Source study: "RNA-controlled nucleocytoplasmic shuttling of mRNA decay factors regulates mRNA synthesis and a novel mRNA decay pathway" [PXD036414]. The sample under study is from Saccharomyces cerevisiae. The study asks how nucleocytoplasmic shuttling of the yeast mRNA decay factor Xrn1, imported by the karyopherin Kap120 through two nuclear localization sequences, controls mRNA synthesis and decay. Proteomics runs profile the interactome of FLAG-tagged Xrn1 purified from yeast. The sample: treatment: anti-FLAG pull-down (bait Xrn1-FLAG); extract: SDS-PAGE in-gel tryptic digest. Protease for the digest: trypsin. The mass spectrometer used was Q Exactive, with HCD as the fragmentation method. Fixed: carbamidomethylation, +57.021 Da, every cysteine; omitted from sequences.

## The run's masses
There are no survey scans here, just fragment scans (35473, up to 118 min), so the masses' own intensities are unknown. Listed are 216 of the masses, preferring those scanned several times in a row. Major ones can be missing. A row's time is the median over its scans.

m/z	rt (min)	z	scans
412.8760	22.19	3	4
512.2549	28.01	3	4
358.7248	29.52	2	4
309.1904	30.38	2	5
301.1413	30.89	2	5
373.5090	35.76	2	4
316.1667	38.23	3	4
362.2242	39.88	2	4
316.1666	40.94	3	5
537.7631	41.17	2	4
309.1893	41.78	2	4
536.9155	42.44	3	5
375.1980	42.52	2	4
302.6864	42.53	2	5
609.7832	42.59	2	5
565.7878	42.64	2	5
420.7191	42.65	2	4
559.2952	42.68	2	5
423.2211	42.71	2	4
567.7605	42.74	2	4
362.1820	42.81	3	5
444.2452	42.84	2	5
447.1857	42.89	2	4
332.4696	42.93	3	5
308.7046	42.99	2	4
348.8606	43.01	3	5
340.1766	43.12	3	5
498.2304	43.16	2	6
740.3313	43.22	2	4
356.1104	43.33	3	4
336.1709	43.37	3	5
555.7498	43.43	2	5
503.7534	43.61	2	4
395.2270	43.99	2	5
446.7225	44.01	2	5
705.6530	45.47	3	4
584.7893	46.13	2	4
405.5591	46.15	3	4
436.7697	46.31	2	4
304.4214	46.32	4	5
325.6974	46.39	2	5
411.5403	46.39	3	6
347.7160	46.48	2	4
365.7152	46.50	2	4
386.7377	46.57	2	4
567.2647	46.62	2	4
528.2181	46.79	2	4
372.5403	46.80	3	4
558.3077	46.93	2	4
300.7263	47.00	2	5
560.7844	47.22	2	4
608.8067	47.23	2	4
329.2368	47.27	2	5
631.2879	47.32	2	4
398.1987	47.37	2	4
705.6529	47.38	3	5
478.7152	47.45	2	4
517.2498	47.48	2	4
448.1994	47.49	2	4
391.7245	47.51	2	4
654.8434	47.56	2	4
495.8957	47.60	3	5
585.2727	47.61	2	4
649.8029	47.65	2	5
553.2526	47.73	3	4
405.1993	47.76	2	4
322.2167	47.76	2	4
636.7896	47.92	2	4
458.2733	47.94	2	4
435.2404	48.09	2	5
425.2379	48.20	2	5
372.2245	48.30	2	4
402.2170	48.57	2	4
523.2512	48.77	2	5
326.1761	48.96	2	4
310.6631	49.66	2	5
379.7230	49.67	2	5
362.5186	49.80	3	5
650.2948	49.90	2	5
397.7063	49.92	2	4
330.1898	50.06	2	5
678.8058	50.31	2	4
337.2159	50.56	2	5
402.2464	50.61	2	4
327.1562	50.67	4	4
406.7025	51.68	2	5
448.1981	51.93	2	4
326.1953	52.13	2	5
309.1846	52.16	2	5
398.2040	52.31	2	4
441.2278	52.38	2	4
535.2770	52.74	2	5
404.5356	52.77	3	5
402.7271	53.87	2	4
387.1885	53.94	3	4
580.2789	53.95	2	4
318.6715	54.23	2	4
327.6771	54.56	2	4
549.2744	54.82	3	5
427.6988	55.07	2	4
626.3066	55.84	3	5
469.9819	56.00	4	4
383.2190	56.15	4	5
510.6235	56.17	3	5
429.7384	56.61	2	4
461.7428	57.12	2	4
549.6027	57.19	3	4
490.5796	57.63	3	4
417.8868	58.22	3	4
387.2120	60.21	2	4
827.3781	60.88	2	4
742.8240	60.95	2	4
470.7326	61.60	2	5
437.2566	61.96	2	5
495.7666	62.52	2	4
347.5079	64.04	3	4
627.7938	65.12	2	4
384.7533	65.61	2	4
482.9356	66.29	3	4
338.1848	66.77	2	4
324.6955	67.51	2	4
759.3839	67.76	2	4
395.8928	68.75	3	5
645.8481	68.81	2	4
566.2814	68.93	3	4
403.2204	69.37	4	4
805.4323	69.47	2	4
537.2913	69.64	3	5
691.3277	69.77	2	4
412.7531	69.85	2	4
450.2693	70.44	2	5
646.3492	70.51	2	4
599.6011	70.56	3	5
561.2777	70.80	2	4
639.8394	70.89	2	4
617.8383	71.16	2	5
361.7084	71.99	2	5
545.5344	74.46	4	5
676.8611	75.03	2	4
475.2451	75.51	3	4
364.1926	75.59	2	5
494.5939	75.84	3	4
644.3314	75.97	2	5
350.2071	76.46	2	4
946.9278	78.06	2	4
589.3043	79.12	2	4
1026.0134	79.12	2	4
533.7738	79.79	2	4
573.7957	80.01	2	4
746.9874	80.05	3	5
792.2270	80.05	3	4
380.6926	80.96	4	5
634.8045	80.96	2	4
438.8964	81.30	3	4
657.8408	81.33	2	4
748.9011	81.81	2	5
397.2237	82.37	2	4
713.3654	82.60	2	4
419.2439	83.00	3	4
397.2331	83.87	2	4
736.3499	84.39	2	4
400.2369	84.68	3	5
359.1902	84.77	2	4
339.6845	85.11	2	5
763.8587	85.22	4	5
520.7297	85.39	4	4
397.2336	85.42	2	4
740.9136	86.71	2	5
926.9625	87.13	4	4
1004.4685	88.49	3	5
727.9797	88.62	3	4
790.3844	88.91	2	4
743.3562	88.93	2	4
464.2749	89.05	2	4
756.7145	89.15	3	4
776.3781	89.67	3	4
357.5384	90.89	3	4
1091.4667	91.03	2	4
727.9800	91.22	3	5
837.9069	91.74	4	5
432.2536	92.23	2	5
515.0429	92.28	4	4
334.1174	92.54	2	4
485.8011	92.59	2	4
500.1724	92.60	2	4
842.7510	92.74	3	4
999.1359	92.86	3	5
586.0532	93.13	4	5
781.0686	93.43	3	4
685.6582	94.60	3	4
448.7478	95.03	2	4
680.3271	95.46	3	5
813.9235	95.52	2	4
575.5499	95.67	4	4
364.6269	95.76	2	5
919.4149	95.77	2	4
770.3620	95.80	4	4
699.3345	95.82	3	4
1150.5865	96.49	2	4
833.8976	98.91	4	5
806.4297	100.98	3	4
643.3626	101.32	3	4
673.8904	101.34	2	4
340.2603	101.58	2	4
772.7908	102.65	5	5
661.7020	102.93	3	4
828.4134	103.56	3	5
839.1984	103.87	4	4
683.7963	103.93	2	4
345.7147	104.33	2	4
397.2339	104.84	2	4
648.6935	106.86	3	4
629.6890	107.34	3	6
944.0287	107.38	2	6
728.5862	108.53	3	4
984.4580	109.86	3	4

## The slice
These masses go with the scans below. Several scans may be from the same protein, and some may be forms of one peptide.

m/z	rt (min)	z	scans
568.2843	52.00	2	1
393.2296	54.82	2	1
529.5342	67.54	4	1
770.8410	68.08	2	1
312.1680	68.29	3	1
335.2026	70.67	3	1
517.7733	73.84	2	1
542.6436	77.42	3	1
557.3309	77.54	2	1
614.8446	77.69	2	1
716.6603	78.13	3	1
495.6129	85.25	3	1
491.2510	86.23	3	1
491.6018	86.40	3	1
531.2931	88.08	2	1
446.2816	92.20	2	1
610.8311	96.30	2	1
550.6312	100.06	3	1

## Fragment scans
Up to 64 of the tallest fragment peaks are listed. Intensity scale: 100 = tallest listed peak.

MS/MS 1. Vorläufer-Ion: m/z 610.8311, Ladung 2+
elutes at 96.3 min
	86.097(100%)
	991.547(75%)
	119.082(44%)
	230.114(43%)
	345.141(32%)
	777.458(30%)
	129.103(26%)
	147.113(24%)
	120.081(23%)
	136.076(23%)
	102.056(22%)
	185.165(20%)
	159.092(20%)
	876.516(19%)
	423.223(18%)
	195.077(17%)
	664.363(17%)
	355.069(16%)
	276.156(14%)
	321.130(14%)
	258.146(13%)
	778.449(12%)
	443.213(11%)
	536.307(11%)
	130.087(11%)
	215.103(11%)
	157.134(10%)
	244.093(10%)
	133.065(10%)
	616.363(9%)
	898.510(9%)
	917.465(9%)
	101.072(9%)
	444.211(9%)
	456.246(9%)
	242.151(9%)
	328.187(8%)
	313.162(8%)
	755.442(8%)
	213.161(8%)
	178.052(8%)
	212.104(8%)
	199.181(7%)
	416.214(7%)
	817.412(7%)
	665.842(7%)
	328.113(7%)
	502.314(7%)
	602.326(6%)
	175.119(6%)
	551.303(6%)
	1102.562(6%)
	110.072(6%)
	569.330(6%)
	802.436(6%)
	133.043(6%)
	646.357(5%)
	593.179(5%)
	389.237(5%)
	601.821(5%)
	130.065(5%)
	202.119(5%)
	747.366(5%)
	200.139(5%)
ID: TQDVIQLFEK
Match probability: 0.99
From: Outer spore wall assembly protein SHE10 (SHE10, P53075)
Fragment ions: 86.097 imm. L/I, 101.072 imm. Q, 102.056 imm. E, 120.081 imm. F, 129.103 y1-H2O, 130.087 y1-NH3, 147.113 y1, 185.165 int(VI-CO), 202.119 a2, 212.104 b2-H2O, 213.161 int(VI), 215.103 int(DV), 230.114 b2, 242.151 int(IQ), 244.093 int(QD), 258.146 y2-H2O, 276.156 y2, 328.113 b3-NH3, 328.187 int(DVI), 345.141 b3, 416.214 a4, 423.223 y3, 444.211 b4, 456.246 int(QDVI), 536.307 y4, 551.303 y9-H2O^2, 601.821 precursor-H2O^2, 602.326 precursor-NH3^2, 646.357 y5-H2O, 664.363 y5, 777.458 y6, 876.516 y7, 991.547 y8

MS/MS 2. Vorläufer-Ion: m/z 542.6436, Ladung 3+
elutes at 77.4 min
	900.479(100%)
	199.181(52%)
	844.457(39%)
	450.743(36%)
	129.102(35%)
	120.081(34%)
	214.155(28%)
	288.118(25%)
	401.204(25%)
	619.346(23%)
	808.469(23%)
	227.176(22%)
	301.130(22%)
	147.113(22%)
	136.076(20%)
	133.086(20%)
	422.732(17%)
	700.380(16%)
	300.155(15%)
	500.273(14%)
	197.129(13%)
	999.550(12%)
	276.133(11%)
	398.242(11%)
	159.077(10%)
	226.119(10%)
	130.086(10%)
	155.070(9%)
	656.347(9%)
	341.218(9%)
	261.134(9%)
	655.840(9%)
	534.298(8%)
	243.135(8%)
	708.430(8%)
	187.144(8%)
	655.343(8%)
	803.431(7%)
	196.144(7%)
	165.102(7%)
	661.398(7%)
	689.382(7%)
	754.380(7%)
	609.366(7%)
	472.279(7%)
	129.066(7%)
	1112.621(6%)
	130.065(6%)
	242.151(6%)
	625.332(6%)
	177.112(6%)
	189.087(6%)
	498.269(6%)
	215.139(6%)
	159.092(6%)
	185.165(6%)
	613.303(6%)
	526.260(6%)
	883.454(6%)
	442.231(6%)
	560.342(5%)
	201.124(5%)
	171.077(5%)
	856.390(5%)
ID: LLTGELVPNEGKVEK
Match probability: 0.99
From: [NU+] prion formation protein 1 (NEW1, Q08972)
Fragment ions: 129.102 y1-H2O, 130.086 y1-NH3, 147.113 y1, 199.181 a2, 227.176 b2, 288.118 int(TGE), 300.155 int(GEL), 401.204 int(LTGE), 442.231 y8-NH3^2, 450.743 y8^2, 500.273 y9^2, 526.260 int(PNEGK), 560.342 y5, 609.366 b6-H2O, 625.332 int(PNEGKV), 689.382 y6, 700.380 y13^2, 708.430 b7-H2O, 803.431 y7, 883.454 y8-NH3, 900.479 y8, 999.550 y9, 1112.621 y10

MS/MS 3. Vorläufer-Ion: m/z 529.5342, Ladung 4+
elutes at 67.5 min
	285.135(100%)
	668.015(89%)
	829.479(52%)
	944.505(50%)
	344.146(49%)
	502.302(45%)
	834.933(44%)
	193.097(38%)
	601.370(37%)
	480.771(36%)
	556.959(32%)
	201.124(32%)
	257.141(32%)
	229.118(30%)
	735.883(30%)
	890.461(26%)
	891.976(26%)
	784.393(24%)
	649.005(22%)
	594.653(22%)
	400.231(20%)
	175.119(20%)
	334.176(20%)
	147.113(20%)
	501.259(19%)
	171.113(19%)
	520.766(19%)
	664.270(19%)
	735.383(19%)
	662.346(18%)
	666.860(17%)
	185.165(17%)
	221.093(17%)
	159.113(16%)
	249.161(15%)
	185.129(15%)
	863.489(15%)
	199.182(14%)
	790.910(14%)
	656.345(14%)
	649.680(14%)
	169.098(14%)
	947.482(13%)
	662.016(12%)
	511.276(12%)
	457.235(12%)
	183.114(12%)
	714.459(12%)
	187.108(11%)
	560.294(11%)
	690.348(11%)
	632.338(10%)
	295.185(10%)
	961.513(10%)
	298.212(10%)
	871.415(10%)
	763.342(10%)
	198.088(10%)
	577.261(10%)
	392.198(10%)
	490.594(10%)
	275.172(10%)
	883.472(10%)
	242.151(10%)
ID: IGYIAQHALQHVNEHKEK
Match probability: 0.99
From: [NU+] prion formation protein 1 (NEW1, Q08972)
Fragment ions: 147.113 y1, 171.113 b2, 334.176 b3, 490.594 y12^3, 501.259 y17^4, 556.959 y14^3, 594.653 y15^3, 649.005 y16^3, 666.860 y11^2, 668.015 y17^3, 735.383 y12^2, 735.883 y12^2 M+1, 784.393 y6, 790.910 y13-NH3^2, 834.933 y14^2, 883.472 y7

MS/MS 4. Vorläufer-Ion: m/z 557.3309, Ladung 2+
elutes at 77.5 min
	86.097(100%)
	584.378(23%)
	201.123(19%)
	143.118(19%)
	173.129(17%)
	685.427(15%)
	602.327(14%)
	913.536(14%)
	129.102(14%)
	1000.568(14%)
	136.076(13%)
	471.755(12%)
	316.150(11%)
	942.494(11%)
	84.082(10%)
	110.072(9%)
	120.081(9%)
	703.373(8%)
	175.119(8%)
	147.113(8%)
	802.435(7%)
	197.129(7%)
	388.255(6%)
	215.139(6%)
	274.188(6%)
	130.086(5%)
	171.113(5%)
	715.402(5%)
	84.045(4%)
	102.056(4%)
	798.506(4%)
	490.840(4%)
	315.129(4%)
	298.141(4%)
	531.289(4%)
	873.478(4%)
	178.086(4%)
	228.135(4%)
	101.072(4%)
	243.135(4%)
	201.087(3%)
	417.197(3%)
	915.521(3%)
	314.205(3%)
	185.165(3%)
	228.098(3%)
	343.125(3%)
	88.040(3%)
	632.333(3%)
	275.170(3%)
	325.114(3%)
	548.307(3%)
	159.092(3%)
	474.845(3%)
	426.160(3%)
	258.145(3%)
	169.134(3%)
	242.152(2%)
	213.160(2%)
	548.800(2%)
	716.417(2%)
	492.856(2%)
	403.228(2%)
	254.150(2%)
ID: ISDLTPVLQK
Match probability: 0.99
From: Long-chain-fatty-acid--CoA ligase 3 (FAA3, P39002)
Fragment ions: 84.045 imm. Q-NH3, 84.082 imm. K-NH3, 86.097 imm. L/I, 88.040 imm. D, 101.072 imm. Q, 129.102 y1-H2O, 130.086 y1-NH3, 147.113 y1, 169.134 int(PV-CO), 173.129 a2, 185.165 int(VL-CO), 197.129 int(PV), 201.123 b2, 213.160 int(VL), 215.139 int(LT), 242.152 int(LQ), 258.145 y2-NH3, 275.170 y2, 298.141 b3-H2O, 316.150 b3, 388.255 y3, 417.197 int(SDLT), 584.378 y5, 685.427 y6, 798.506 y7, 913.536 y8, 1000.568 y9

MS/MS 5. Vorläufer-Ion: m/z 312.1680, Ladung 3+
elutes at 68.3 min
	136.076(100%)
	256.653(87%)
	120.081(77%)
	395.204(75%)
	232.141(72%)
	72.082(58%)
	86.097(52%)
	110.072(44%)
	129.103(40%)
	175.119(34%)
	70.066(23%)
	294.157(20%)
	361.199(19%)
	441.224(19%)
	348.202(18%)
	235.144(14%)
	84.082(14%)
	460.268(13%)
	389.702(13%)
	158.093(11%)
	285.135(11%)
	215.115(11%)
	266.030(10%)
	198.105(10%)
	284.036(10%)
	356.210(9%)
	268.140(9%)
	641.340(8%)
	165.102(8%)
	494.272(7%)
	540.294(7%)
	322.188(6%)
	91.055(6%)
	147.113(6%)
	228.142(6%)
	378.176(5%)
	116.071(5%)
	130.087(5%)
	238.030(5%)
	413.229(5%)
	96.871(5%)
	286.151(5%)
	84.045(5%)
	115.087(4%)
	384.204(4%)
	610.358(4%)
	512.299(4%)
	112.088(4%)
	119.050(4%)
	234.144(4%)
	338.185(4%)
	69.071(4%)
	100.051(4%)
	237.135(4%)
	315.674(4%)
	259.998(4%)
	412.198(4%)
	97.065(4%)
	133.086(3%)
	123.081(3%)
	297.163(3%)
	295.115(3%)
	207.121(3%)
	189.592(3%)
ID: GVHFVYGR
Match probability: 0.99
From: Glycogen [starch] synthase isoform 2 (GSY2, P27472)
Fragment ions: 72.082 imm. V, 110.072 imm. H, 112.088 imm. R-NH3, 120.081 imm. F, 129.103 a2, 136.076 imm. Y, 158.093 y1-NH3, 175.119 y1, 189.592 y3-NH3^2, 198.105 y3^2, 215.115 y2-NH3, 232.141 y2, 237.135 int(VH), 285.135 int(HF), 294.157 b3, 378.176 y3-NH3, 384.204 int(VHF), 389.702 y6^2, 395.204 y3, 413.229 a4, 441.224 b4, 494.272 y4, 512.299 a5, 540.294 b5, 641.340 y5

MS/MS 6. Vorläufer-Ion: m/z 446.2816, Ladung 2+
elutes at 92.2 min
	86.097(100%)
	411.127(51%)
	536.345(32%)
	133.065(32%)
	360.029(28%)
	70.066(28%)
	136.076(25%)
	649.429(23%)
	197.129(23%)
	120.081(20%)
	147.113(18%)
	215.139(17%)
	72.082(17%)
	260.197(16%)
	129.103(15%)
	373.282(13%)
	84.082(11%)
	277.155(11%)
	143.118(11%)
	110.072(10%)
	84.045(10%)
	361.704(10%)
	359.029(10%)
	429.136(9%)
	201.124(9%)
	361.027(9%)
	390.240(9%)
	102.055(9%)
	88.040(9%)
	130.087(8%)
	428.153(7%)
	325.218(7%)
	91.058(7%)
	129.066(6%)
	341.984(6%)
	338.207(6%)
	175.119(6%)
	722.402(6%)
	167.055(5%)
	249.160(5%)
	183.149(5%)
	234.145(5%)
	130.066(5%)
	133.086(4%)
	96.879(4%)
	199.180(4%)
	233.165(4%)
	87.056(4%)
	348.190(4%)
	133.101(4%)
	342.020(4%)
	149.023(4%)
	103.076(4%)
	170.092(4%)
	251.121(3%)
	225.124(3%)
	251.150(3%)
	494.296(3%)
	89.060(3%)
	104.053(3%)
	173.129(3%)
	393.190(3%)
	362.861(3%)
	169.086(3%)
ID: EIIYLLK
Match probability: 0.99
From: Factor arrest protein 8 (FAR8, Q05040)
Fragment ions: 84.045 imm. E-H2O, 84.082 imm. K-NH3, 86.097 imm. L/I, 102.055 a1, 129.103 y1-H2O, 130.087 y1-NH3, 136.076 imm. Y, 147.113 y1, 215.139 a2, 225.124 b2-H2O, 260.197 y2, 325.218 y5^2, 338.207 b3-H2O, 373.282 y3, 390.240 int(IIY), 536.345 y4, 649.429 y5

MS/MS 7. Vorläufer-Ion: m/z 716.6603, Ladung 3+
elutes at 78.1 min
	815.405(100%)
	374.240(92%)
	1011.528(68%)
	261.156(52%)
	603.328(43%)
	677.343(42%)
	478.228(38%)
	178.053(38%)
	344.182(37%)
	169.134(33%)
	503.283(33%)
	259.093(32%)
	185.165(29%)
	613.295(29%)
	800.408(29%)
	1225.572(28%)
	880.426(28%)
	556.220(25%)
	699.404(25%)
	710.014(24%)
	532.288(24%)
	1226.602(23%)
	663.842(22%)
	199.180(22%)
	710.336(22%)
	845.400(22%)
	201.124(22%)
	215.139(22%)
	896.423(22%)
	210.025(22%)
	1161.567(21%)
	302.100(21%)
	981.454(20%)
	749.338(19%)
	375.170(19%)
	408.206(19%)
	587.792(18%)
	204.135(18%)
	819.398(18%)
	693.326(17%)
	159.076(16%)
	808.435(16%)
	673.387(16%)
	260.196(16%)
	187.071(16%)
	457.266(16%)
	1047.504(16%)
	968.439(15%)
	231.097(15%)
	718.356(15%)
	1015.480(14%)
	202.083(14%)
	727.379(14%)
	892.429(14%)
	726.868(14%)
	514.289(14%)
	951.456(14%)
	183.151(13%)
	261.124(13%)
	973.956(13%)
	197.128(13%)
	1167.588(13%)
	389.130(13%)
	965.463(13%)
ID: ADDSCFVKPYM(ox)NDETVIK
Match probability: 0.99
From: [NU+] prion formation protein 1 (NEW1, Q08972)
Fragment ions: 159.076 a2, 187.071 b2, 260.196 y2, 302.100 b3, 344.182 y6-NH3^2, 389.130 b4, 613.295 y10^2, 677.343 y11^2, 718.356 y12-NH3^2, 726.868 y12^2, 800.408 y13^2, 880.426 y14^2, 965.463 y8, 981.454 y16^2, 1225.572 y10

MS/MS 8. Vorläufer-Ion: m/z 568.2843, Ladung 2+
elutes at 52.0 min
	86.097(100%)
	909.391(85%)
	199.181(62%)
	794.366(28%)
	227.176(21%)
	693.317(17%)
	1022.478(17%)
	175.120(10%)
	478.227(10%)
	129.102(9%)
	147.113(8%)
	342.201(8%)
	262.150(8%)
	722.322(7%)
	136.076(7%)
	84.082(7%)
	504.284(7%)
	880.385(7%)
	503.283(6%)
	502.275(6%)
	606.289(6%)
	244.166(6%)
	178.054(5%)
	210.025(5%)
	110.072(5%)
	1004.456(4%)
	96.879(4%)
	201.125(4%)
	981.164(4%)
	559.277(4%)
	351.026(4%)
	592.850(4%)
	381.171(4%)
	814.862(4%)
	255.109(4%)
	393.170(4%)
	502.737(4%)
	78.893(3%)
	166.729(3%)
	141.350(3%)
ID: ILDTSQSESR
Match probability: 0.99
From: Pre-mRNA-splicing factor SNU114 (SNU114, P36048)
Fragment ions: 86.097 imm. L/I, 175.120 y1, 199.181 a2, 227.176 b2, 262.150 y2, 342.201 b3, 478.227 y4, 502.737 y9-H2O^2, 559.277 precursor-H2O^2, 606.289 y5, 693.317 y6, 794.366 y7, 909.391 y8, 1004.456 y9-H2O, 1022.478 y9

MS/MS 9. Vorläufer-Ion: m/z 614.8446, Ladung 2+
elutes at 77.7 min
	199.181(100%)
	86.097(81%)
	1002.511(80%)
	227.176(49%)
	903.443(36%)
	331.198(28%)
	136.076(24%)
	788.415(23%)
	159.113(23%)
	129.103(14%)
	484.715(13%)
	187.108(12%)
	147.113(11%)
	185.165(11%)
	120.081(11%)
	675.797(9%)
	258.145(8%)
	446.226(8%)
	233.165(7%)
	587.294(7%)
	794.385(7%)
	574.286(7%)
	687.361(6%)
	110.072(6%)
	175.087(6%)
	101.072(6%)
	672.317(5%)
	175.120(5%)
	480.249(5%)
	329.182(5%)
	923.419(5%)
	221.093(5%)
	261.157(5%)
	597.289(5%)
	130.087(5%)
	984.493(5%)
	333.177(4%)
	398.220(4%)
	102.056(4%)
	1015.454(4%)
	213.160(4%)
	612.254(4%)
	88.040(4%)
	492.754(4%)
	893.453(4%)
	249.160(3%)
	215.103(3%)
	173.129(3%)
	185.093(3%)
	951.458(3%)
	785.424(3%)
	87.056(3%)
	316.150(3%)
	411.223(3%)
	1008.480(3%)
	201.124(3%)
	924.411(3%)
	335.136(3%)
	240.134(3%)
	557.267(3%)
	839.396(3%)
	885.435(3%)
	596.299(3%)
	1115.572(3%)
ID: LIVDTLQDPSK
Match probability: 0.99
From: [NU+] prion formation protein 1 (NEW1, Q08972)
Fragment ions: 86.097 imm. L/I, 88.040 imm. D, 101.072 imm. Q, 129.103 y1-H2O, 130.087 y1-NH3, 147.113 y1, 185.093 int(PS), 185.165 int(IV-CO), 187.108 int(VD-CO), 199.181 a2, 213.160 int(IV), 215.103 int(VD), 227.176 b2, 316.150 int(VDT), 331.198 y3, 446.226 y4, 492.754 y9-H2O^2, 574.286 y5, 687.361 y6, 788.415 y7, 885.435 y8-H2O, 903.443 y8, 984.493 y9-H2O, 1002.511 y9

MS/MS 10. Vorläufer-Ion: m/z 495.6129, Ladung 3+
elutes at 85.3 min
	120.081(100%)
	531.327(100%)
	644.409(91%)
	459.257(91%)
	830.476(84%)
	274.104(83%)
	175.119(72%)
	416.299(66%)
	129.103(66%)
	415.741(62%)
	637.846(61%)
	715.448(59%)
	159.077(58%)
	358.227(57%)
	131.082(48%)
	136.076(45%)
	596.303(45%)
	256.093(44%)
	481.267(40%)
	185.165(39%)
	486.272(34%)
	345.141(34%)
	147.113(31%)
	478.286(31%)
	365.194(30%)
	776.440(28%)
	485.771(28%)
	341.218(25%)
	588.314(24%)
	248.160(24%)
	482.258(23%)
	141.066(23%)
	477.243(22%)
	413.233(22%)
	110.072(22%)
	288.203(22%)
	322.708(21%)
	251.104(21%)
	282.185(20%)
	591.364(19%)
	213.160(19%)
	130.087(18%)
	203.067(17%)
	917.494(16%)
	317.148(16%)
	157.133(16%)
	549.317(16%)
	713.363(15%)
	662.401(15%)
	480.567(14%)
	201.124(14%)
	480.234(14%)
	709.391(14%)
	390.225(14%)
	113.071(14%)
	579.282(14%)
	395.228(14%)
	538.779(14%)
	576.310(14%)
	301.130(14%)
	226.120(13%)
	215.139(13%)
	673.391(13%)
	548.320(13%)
ID: LNHIIANINSFTK
Match probability: 0.99
From: Pre-mRNA-splicing factor SNU114 (SNU114, P36048)
Fragment ions: 110.072 imm. H, 120.081 imm. F, 129.103 y1-H2O, 130.087 y1-NH3, 147.113 y1, 248.160 y2, 365.194 b3, 395.228 y3, 478.286 b4, 482.258 y4, 579.282 y5-NH3, 591.364 b5, 596.303 y5, 662.401 b6, 709.391 y6, 776.440 b7

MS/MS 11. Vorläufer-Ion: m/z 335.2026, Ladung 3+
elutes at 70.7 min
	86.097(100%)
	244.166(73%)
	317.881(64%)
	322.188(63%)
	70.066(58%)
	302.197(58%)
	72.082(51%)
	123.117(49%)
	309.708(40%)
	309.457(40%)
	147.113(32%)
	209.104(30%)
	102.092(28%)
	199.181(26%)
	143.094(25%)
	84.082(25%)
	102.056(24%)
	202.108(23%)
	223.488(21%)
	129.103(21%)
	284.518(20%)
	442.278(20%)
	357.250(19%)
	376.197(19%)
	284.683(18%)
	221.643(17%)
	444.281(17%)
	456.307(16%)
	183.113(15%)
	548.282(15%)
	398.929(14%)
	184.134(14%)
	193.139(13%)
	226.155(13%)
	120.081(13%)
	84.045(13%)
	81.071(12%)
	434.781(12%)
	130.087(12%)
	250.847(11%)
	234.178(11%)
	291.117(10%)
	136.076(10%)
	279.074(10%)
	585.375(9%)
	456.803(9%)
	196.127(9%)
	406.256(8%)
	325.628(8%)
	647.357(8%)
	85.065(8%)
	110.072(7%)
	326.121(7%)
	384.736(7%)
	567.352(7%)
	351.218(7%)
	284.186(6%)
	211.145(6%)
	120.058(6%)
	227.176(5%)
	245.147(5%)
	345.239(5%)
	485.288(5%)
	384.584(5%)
ID: AHIPEVLPK
Match probability: 0.99
From: Serine palmitoyltransferase 1 (LCB1, P25045)
Fragment ions: 70.066 imm. P, 72.082 imm. V, 84.045 imm. E-H2O, 84.082 imm. K-NH3, 86.097 imm. L/I, 102.056 imm. E, 110.072 imm. H, 129.103 y1-H2O, 130.087 y1-NH3, 147.113 y1, 209.104 b2, 226.155 y2-H2O, 244.166 y2, 322.188 b3, 357.250 y3, 548.282 b5, 567.352 y5-H2O, 647.357 b6

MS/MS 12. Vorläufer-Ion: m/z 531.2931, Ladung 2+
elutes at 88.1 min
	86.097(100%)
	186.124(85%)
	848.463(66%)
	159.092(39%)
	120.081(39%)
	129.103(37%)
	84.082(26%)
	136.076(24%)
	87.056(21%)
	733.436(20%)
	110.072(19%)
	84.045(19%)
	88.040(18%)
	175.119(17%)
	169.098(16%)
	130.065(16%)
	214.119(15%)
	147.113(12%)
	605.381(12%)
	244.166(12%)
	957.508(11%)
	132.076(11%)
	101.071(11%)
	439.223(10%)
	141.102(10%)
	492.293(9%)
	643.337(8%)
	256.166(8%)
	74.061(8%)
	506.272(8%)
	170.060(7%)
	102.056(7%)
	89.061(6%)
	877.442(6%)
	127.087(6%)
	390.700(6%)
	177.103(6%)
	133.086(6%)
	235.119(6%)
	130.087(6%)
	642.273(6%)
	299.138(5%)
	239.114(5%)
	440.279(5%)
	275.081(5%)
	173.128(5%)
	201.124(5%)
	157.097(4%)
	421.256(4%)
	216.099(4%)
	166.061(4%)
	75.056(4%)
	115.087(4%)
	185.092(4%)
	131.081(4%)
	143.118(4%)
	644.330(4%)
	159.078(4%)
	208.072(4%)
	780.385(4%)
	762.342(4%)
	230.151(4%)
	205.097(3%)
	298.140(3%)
ID: NVDGALAFVR
Match probability: 0.99
From: DNA polymerase delta catalytic subunit (POL3, P15436)
Fragment ions: 86.097 imm. L/I, 87.056 a1, 88.040 imm. D, 120.081 imm. F, 175.119 y1, 186.124 a2, 214.119 b2, 256.166 int(ALA), 421.256 y3, 492.293 y4, 605.381 y5, 733.436 y7, 848.463 y8

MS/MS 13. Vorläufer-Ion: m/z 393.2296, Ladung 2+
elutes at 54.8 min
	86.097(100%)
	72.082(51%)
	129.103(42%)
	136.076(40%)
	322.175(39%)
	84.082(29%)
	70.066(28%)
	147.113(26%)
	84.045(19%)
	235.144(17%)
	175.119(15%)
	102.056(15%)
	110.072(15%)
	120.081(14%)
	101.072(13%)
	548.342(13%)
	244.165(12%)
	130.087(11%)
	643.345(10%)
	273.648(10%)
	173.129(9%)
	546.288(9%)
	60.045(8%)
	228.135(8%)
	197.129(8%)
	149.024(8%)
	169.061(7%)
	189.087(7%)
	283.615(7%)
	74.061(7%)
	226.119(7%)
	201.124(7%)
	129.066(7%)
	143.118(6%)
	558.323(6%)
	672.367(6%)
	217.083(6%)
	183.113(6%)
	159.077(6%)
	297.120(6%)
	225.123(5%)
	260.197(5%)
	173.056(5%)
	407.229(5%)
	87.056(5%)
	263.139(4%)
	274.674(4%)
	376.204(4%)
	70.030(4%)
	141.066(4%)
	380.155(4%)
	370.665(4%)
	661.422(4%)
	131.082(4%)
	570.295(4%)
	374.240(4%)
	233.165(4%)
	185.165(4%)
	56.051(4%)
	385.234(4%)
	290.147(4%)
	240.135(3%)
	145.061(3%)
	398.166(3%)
ID: LNVNTPK
Match probability: 0.95
From: Factor arrest protein 8 (FAR8, Q05040)
Fragment ions: 70.066 imm. P, 72.082 imm. V, 74.061 imm. T, 84.082 imm. K-NH3, 86.097 imm. L/I, 87.056 imm. N, 129.103 y1-H2O, 130.087 y1-NH3, 147.113 y1, 228.135 b2, 244.165 y2, 558.323 y5, 672.367 y6

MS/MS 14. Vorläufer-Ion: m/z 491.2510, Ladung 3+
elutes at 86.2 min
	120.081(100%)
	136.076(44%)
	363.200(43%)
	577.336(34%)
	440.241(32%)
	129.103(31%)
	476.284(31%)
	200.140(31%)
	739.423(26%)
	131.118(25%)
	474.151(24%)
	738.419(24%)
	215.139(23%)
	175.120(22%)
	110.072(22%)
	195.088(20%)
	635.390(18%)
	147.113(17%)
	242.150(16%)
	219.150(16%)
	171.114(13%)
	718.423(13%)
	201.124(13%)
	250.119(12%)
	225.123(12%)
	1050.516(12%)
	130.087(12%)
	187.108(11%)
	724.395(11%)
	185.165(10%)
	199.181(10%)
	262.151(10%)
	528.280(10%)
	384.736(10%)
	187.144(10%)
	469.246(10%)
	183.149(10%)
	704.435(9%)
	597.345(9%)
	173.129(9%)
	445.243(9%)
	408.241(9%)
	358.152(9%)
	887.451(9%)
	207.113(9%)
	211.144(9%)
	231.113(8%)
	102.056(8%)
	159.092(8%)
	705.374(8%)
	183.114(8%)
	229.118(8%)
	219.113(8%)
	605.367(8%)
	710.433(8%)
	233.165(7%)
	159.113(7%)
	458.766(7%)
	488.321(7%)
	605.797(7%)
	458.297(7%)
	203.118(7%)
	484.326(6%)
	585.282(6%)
ID: NIGHYYFTITSR
Match probability: 0.99
From: Outer spore wall assembly protein SHE10 (SHE10, P53075)
Fragment ions: 110.072 imm. H, 120.081 imm. F, 136.076 imm. Y, 175.120 y1, 200.140 a2, 262.151 y2, 358.152 int(GHY), 363.200 y3, 476.284 y4, 577.336 y5, 585.282 b5, 605.797 b10^2, 724.395 y6, 887.451 y7, 1050.516 y8

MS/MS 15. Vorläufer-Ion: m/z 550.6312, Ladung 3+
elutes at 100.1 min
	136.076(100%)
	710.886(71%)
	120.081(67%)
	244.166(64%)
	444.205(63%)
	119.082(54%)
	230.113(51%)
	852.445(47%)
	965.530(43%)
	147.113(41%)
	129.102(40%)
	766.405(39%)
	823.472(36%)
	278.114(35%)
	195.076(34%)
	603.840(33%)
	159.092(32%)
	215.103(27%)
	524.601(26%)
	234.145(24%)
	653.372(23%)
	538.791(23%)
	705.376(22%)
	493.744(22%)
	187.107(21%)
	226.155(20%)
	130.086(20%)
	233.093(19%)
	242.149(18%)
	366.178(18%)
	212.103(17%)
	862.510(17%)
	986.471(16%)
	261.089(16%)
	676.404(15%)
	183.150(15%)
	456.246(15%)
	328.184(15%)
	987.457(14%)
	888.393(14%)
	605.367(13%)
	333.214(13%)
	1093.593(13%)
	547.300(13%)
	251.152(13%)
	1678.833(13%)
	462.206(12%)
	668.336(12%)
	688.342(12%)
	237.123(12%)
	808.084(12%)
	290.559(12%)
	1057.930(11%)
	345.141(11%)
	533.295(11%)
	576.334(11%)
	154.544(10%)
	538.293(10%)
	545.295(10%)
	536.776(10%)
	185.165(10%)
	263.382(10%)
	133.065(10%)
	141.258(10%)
Against scan 1, this peptide measures about 429.22 Da heavier. The peaks in common include scan 1's b2, b3, b4 and y1. Shifted by that mass: that scan's y2 to 705.376 (y6 here), y3 to 852.445 (y7 here), y4 to 965.530 (y8 here), y5 to 1093.593 (y9 here).
ID: TQDVIQLFEKDVSK
Match probability: 0.99
From: Outer spore wall assembly protein SHE10 (SHE10, P53075)
Fragment ions: 120.081 imm. F, 129.102 y1-H2O, 130.086 y1-NH3, 147.113 y1, 187.107 int(VS), 212.103 b2-H2O, 215.103 int(DV), 230.113 b2, 234.145 y2, 242.149 int(IQ), 328.184 int(DVI), 333.214 y3, 345.141 b3, 444.205 b4, 456.246 int(QDVI), 538.293 y9-H2O^2, 547.300 y9^2, 576.334 y5, 603.840 y10^2, 653.372 y11^2, 705.376 y6, 710.886 y12^2, 766.405 y13-NH3^2, 852.445 y7, 965.530 y8, 1093.593 y9

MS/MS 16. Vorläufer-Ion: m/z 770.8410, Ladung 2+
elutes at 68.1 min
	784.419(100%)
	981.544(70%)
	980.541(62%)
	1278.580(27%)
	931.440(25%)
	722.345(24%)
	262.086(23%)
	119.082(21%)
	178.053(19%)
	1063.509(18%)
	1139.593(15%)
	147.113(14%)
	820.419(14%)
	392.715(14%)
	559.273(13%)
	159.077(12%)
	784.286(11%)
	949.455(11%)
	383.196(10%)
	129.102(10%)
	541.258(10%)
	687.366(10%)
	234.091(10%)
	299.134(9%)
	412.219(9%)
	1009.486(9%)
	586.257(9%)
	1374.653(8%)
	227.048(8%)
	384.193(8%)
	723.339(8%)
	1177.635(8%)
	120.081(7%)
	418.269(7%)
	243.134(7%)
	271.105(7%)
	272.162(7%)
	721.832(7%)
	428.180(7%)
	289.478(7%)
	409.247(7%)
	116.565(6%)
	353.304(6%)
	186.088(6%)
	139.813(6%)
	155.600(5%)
ID: not identified
Several fragments fit a peptide of similar m/z: SAIESAPVPPSEQVK/2 at m/z 769.91, with 147.113 y1, 159.077 b2, 272.162 b3, 559.273 b6, 687.366 y6, 784.419 y7, 980.541 y9

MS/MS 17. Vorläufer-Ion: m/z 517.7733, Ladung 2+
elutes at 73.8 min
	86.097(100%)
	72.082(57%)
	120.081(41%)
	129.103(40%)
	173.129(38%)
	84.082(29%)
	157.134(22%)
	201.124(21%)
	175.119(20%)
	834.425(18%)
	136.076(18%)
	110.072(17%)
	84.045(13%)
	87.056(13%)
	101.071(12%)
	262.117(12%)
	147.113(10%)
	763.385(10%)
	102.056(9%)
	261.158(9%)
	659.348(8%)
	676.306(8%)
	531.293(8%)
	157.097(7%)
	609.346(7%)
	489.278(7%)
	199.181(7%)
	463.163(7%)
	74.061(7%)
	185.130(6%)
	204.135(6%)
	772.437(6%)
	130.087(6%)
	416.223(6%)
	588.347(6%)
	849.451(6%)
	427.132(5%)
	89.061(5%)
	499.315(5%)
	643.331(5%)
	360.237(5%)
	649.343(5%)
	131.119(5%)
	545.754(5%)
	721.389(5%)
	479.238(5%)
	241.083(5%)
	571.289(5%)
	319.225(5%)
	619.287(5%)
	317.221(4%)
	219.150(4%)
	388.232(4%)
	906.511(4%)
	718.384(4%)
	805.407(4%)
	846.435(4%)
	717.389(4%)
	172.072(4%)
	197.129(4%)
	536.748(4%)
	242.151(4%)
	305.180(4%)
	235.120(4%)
ID: SLANNFNVR
Match probability: 0.99
From: Protein transport protein TIP20 (TIP20, P33891)
Fragment ions: 72.082 imm. V, 86.097 imm. L/I, 87.056 imm. N, 120.081 imm. F, 157.134 int(LA-CO), 173.129 a2, 175.119 y1, 185.130 int(LA), 201.124 b2, 262.117 int(NF), 388.232 y3, 649.343 y5, 763.385 y6, 834.425 y7

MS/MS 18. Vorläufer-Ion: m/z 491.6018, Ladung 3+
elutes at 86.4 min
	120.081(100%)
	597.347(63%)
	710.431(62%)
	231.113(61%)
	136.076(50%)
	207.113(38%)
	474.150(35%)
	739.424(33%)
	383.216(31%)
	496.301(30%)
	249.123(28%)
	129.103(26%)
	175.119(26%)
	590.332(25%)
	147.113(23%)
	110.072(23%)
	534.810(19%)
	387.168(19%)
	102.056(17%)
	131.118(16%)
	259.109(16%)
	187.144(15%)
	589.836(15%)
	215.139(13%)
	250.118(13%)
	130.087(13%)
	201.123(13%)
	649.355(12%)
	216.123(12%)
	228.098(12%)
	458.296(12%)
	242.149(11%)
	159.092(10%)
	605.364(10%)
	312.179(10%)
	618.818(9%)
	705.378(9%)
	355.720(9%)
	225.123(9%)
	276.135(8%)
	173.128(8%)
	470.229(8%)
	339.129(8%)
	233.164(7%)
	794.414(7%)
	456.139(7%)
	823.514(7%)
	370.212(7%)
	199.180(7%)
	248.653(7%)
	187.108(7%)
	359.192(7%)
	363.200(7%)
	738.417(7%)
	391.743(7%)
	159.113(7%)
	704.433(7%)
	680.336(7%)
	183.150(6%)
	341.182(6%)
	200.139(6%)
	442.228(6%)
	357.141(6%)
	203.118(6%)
ID: EFQGSTILTIAHR
Match probability: 0.99
From: ATP-dependent bile acid permease (YBT1, P32386)
Fragment ions: 102.056 a1, 110.072 imm. H, 120.081 imm. F, 175.119 y1, 187.144 int(TI-CO), 215.139 int(TI), 248.653 y4^2, 249.123 a2, 259.109 b2-H2O, 276.135 int(FQ), 312.179 y2, 355.720 y6^2, 359.192 int(GSTI), 383.216 y3, 387.168 b3-H2O, 496.301 y4, 534.810 y10^2, 589.836 y11-H2O^2, 590.332 y11-NH3^2, 597.347 y5, 710.431 y6, 823.514 y7

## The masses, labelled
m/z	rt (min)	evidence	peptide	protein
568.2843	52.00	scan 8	ILDTSQSESR	SNU114
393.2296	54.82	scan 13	LNVNTPK	FAR8
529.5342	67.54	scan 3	IGYIAQHALQHVNEHKEK	NEW1
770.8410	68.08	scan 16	not assigned	-
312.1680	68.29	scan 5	GVHFVYGR	GSY2
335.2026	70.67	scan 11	AHIPEVLPK	LCB1
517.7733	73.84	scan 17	SLANNFNVR	TIP20
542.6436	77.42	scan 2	LLTGELVPNEGKVEK	NEW1
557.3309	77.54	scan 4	ISDLTPVLQK	FAA3
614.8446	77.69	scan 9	LIVDTLQDPSK	NEW1
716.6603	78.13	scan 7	ADDSCFVKPYM(ox)NDETVIK	NEW1
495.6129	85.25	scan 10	LNHIIANINSFTK	SNU114
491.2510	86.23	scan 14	NIGHYYFTITSR	SHE10
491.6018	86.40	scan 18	EFQGSTILTIAHR	YBT1
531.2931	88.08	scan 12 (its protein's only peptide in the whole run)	NVDGALAFVR	POL3 (rests on one peptide)
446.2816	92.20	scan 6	EIIYLLK	FAR8
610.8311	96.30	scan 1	TQDVIQLFEK	SHE10
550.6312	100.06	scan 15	TQDVIQLFEKDVSK	SHE10

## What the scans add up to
- Scans 1, 14 and 15: 3 peptides of Outer spore wall assembly protein SHE10 (SHE10, P53075). These scans cover residues 159-170 and 290-303 of its 577 residues.
- Scans 2, 3, 7 and 9: 4 peptides of [NU+] prion formation protein 1 (NEW1, Q08972). These scans cover residues 351-361, 492-509, 858-872 and 878-895 of its 1196 residues.
- Scans 6 and 13: 2 peptides of Factor arrest protein 8 (FAR8, Q05040). These scans cover residues 96-102 and 128-134 of its 523 residues.
- Scans 8 and 10: 2 peptides of Pre-mRNA-splicing factor SNU114 (SNU114, P36048). These scans cover residues 288-300 and 501-510 of its 1008 residues.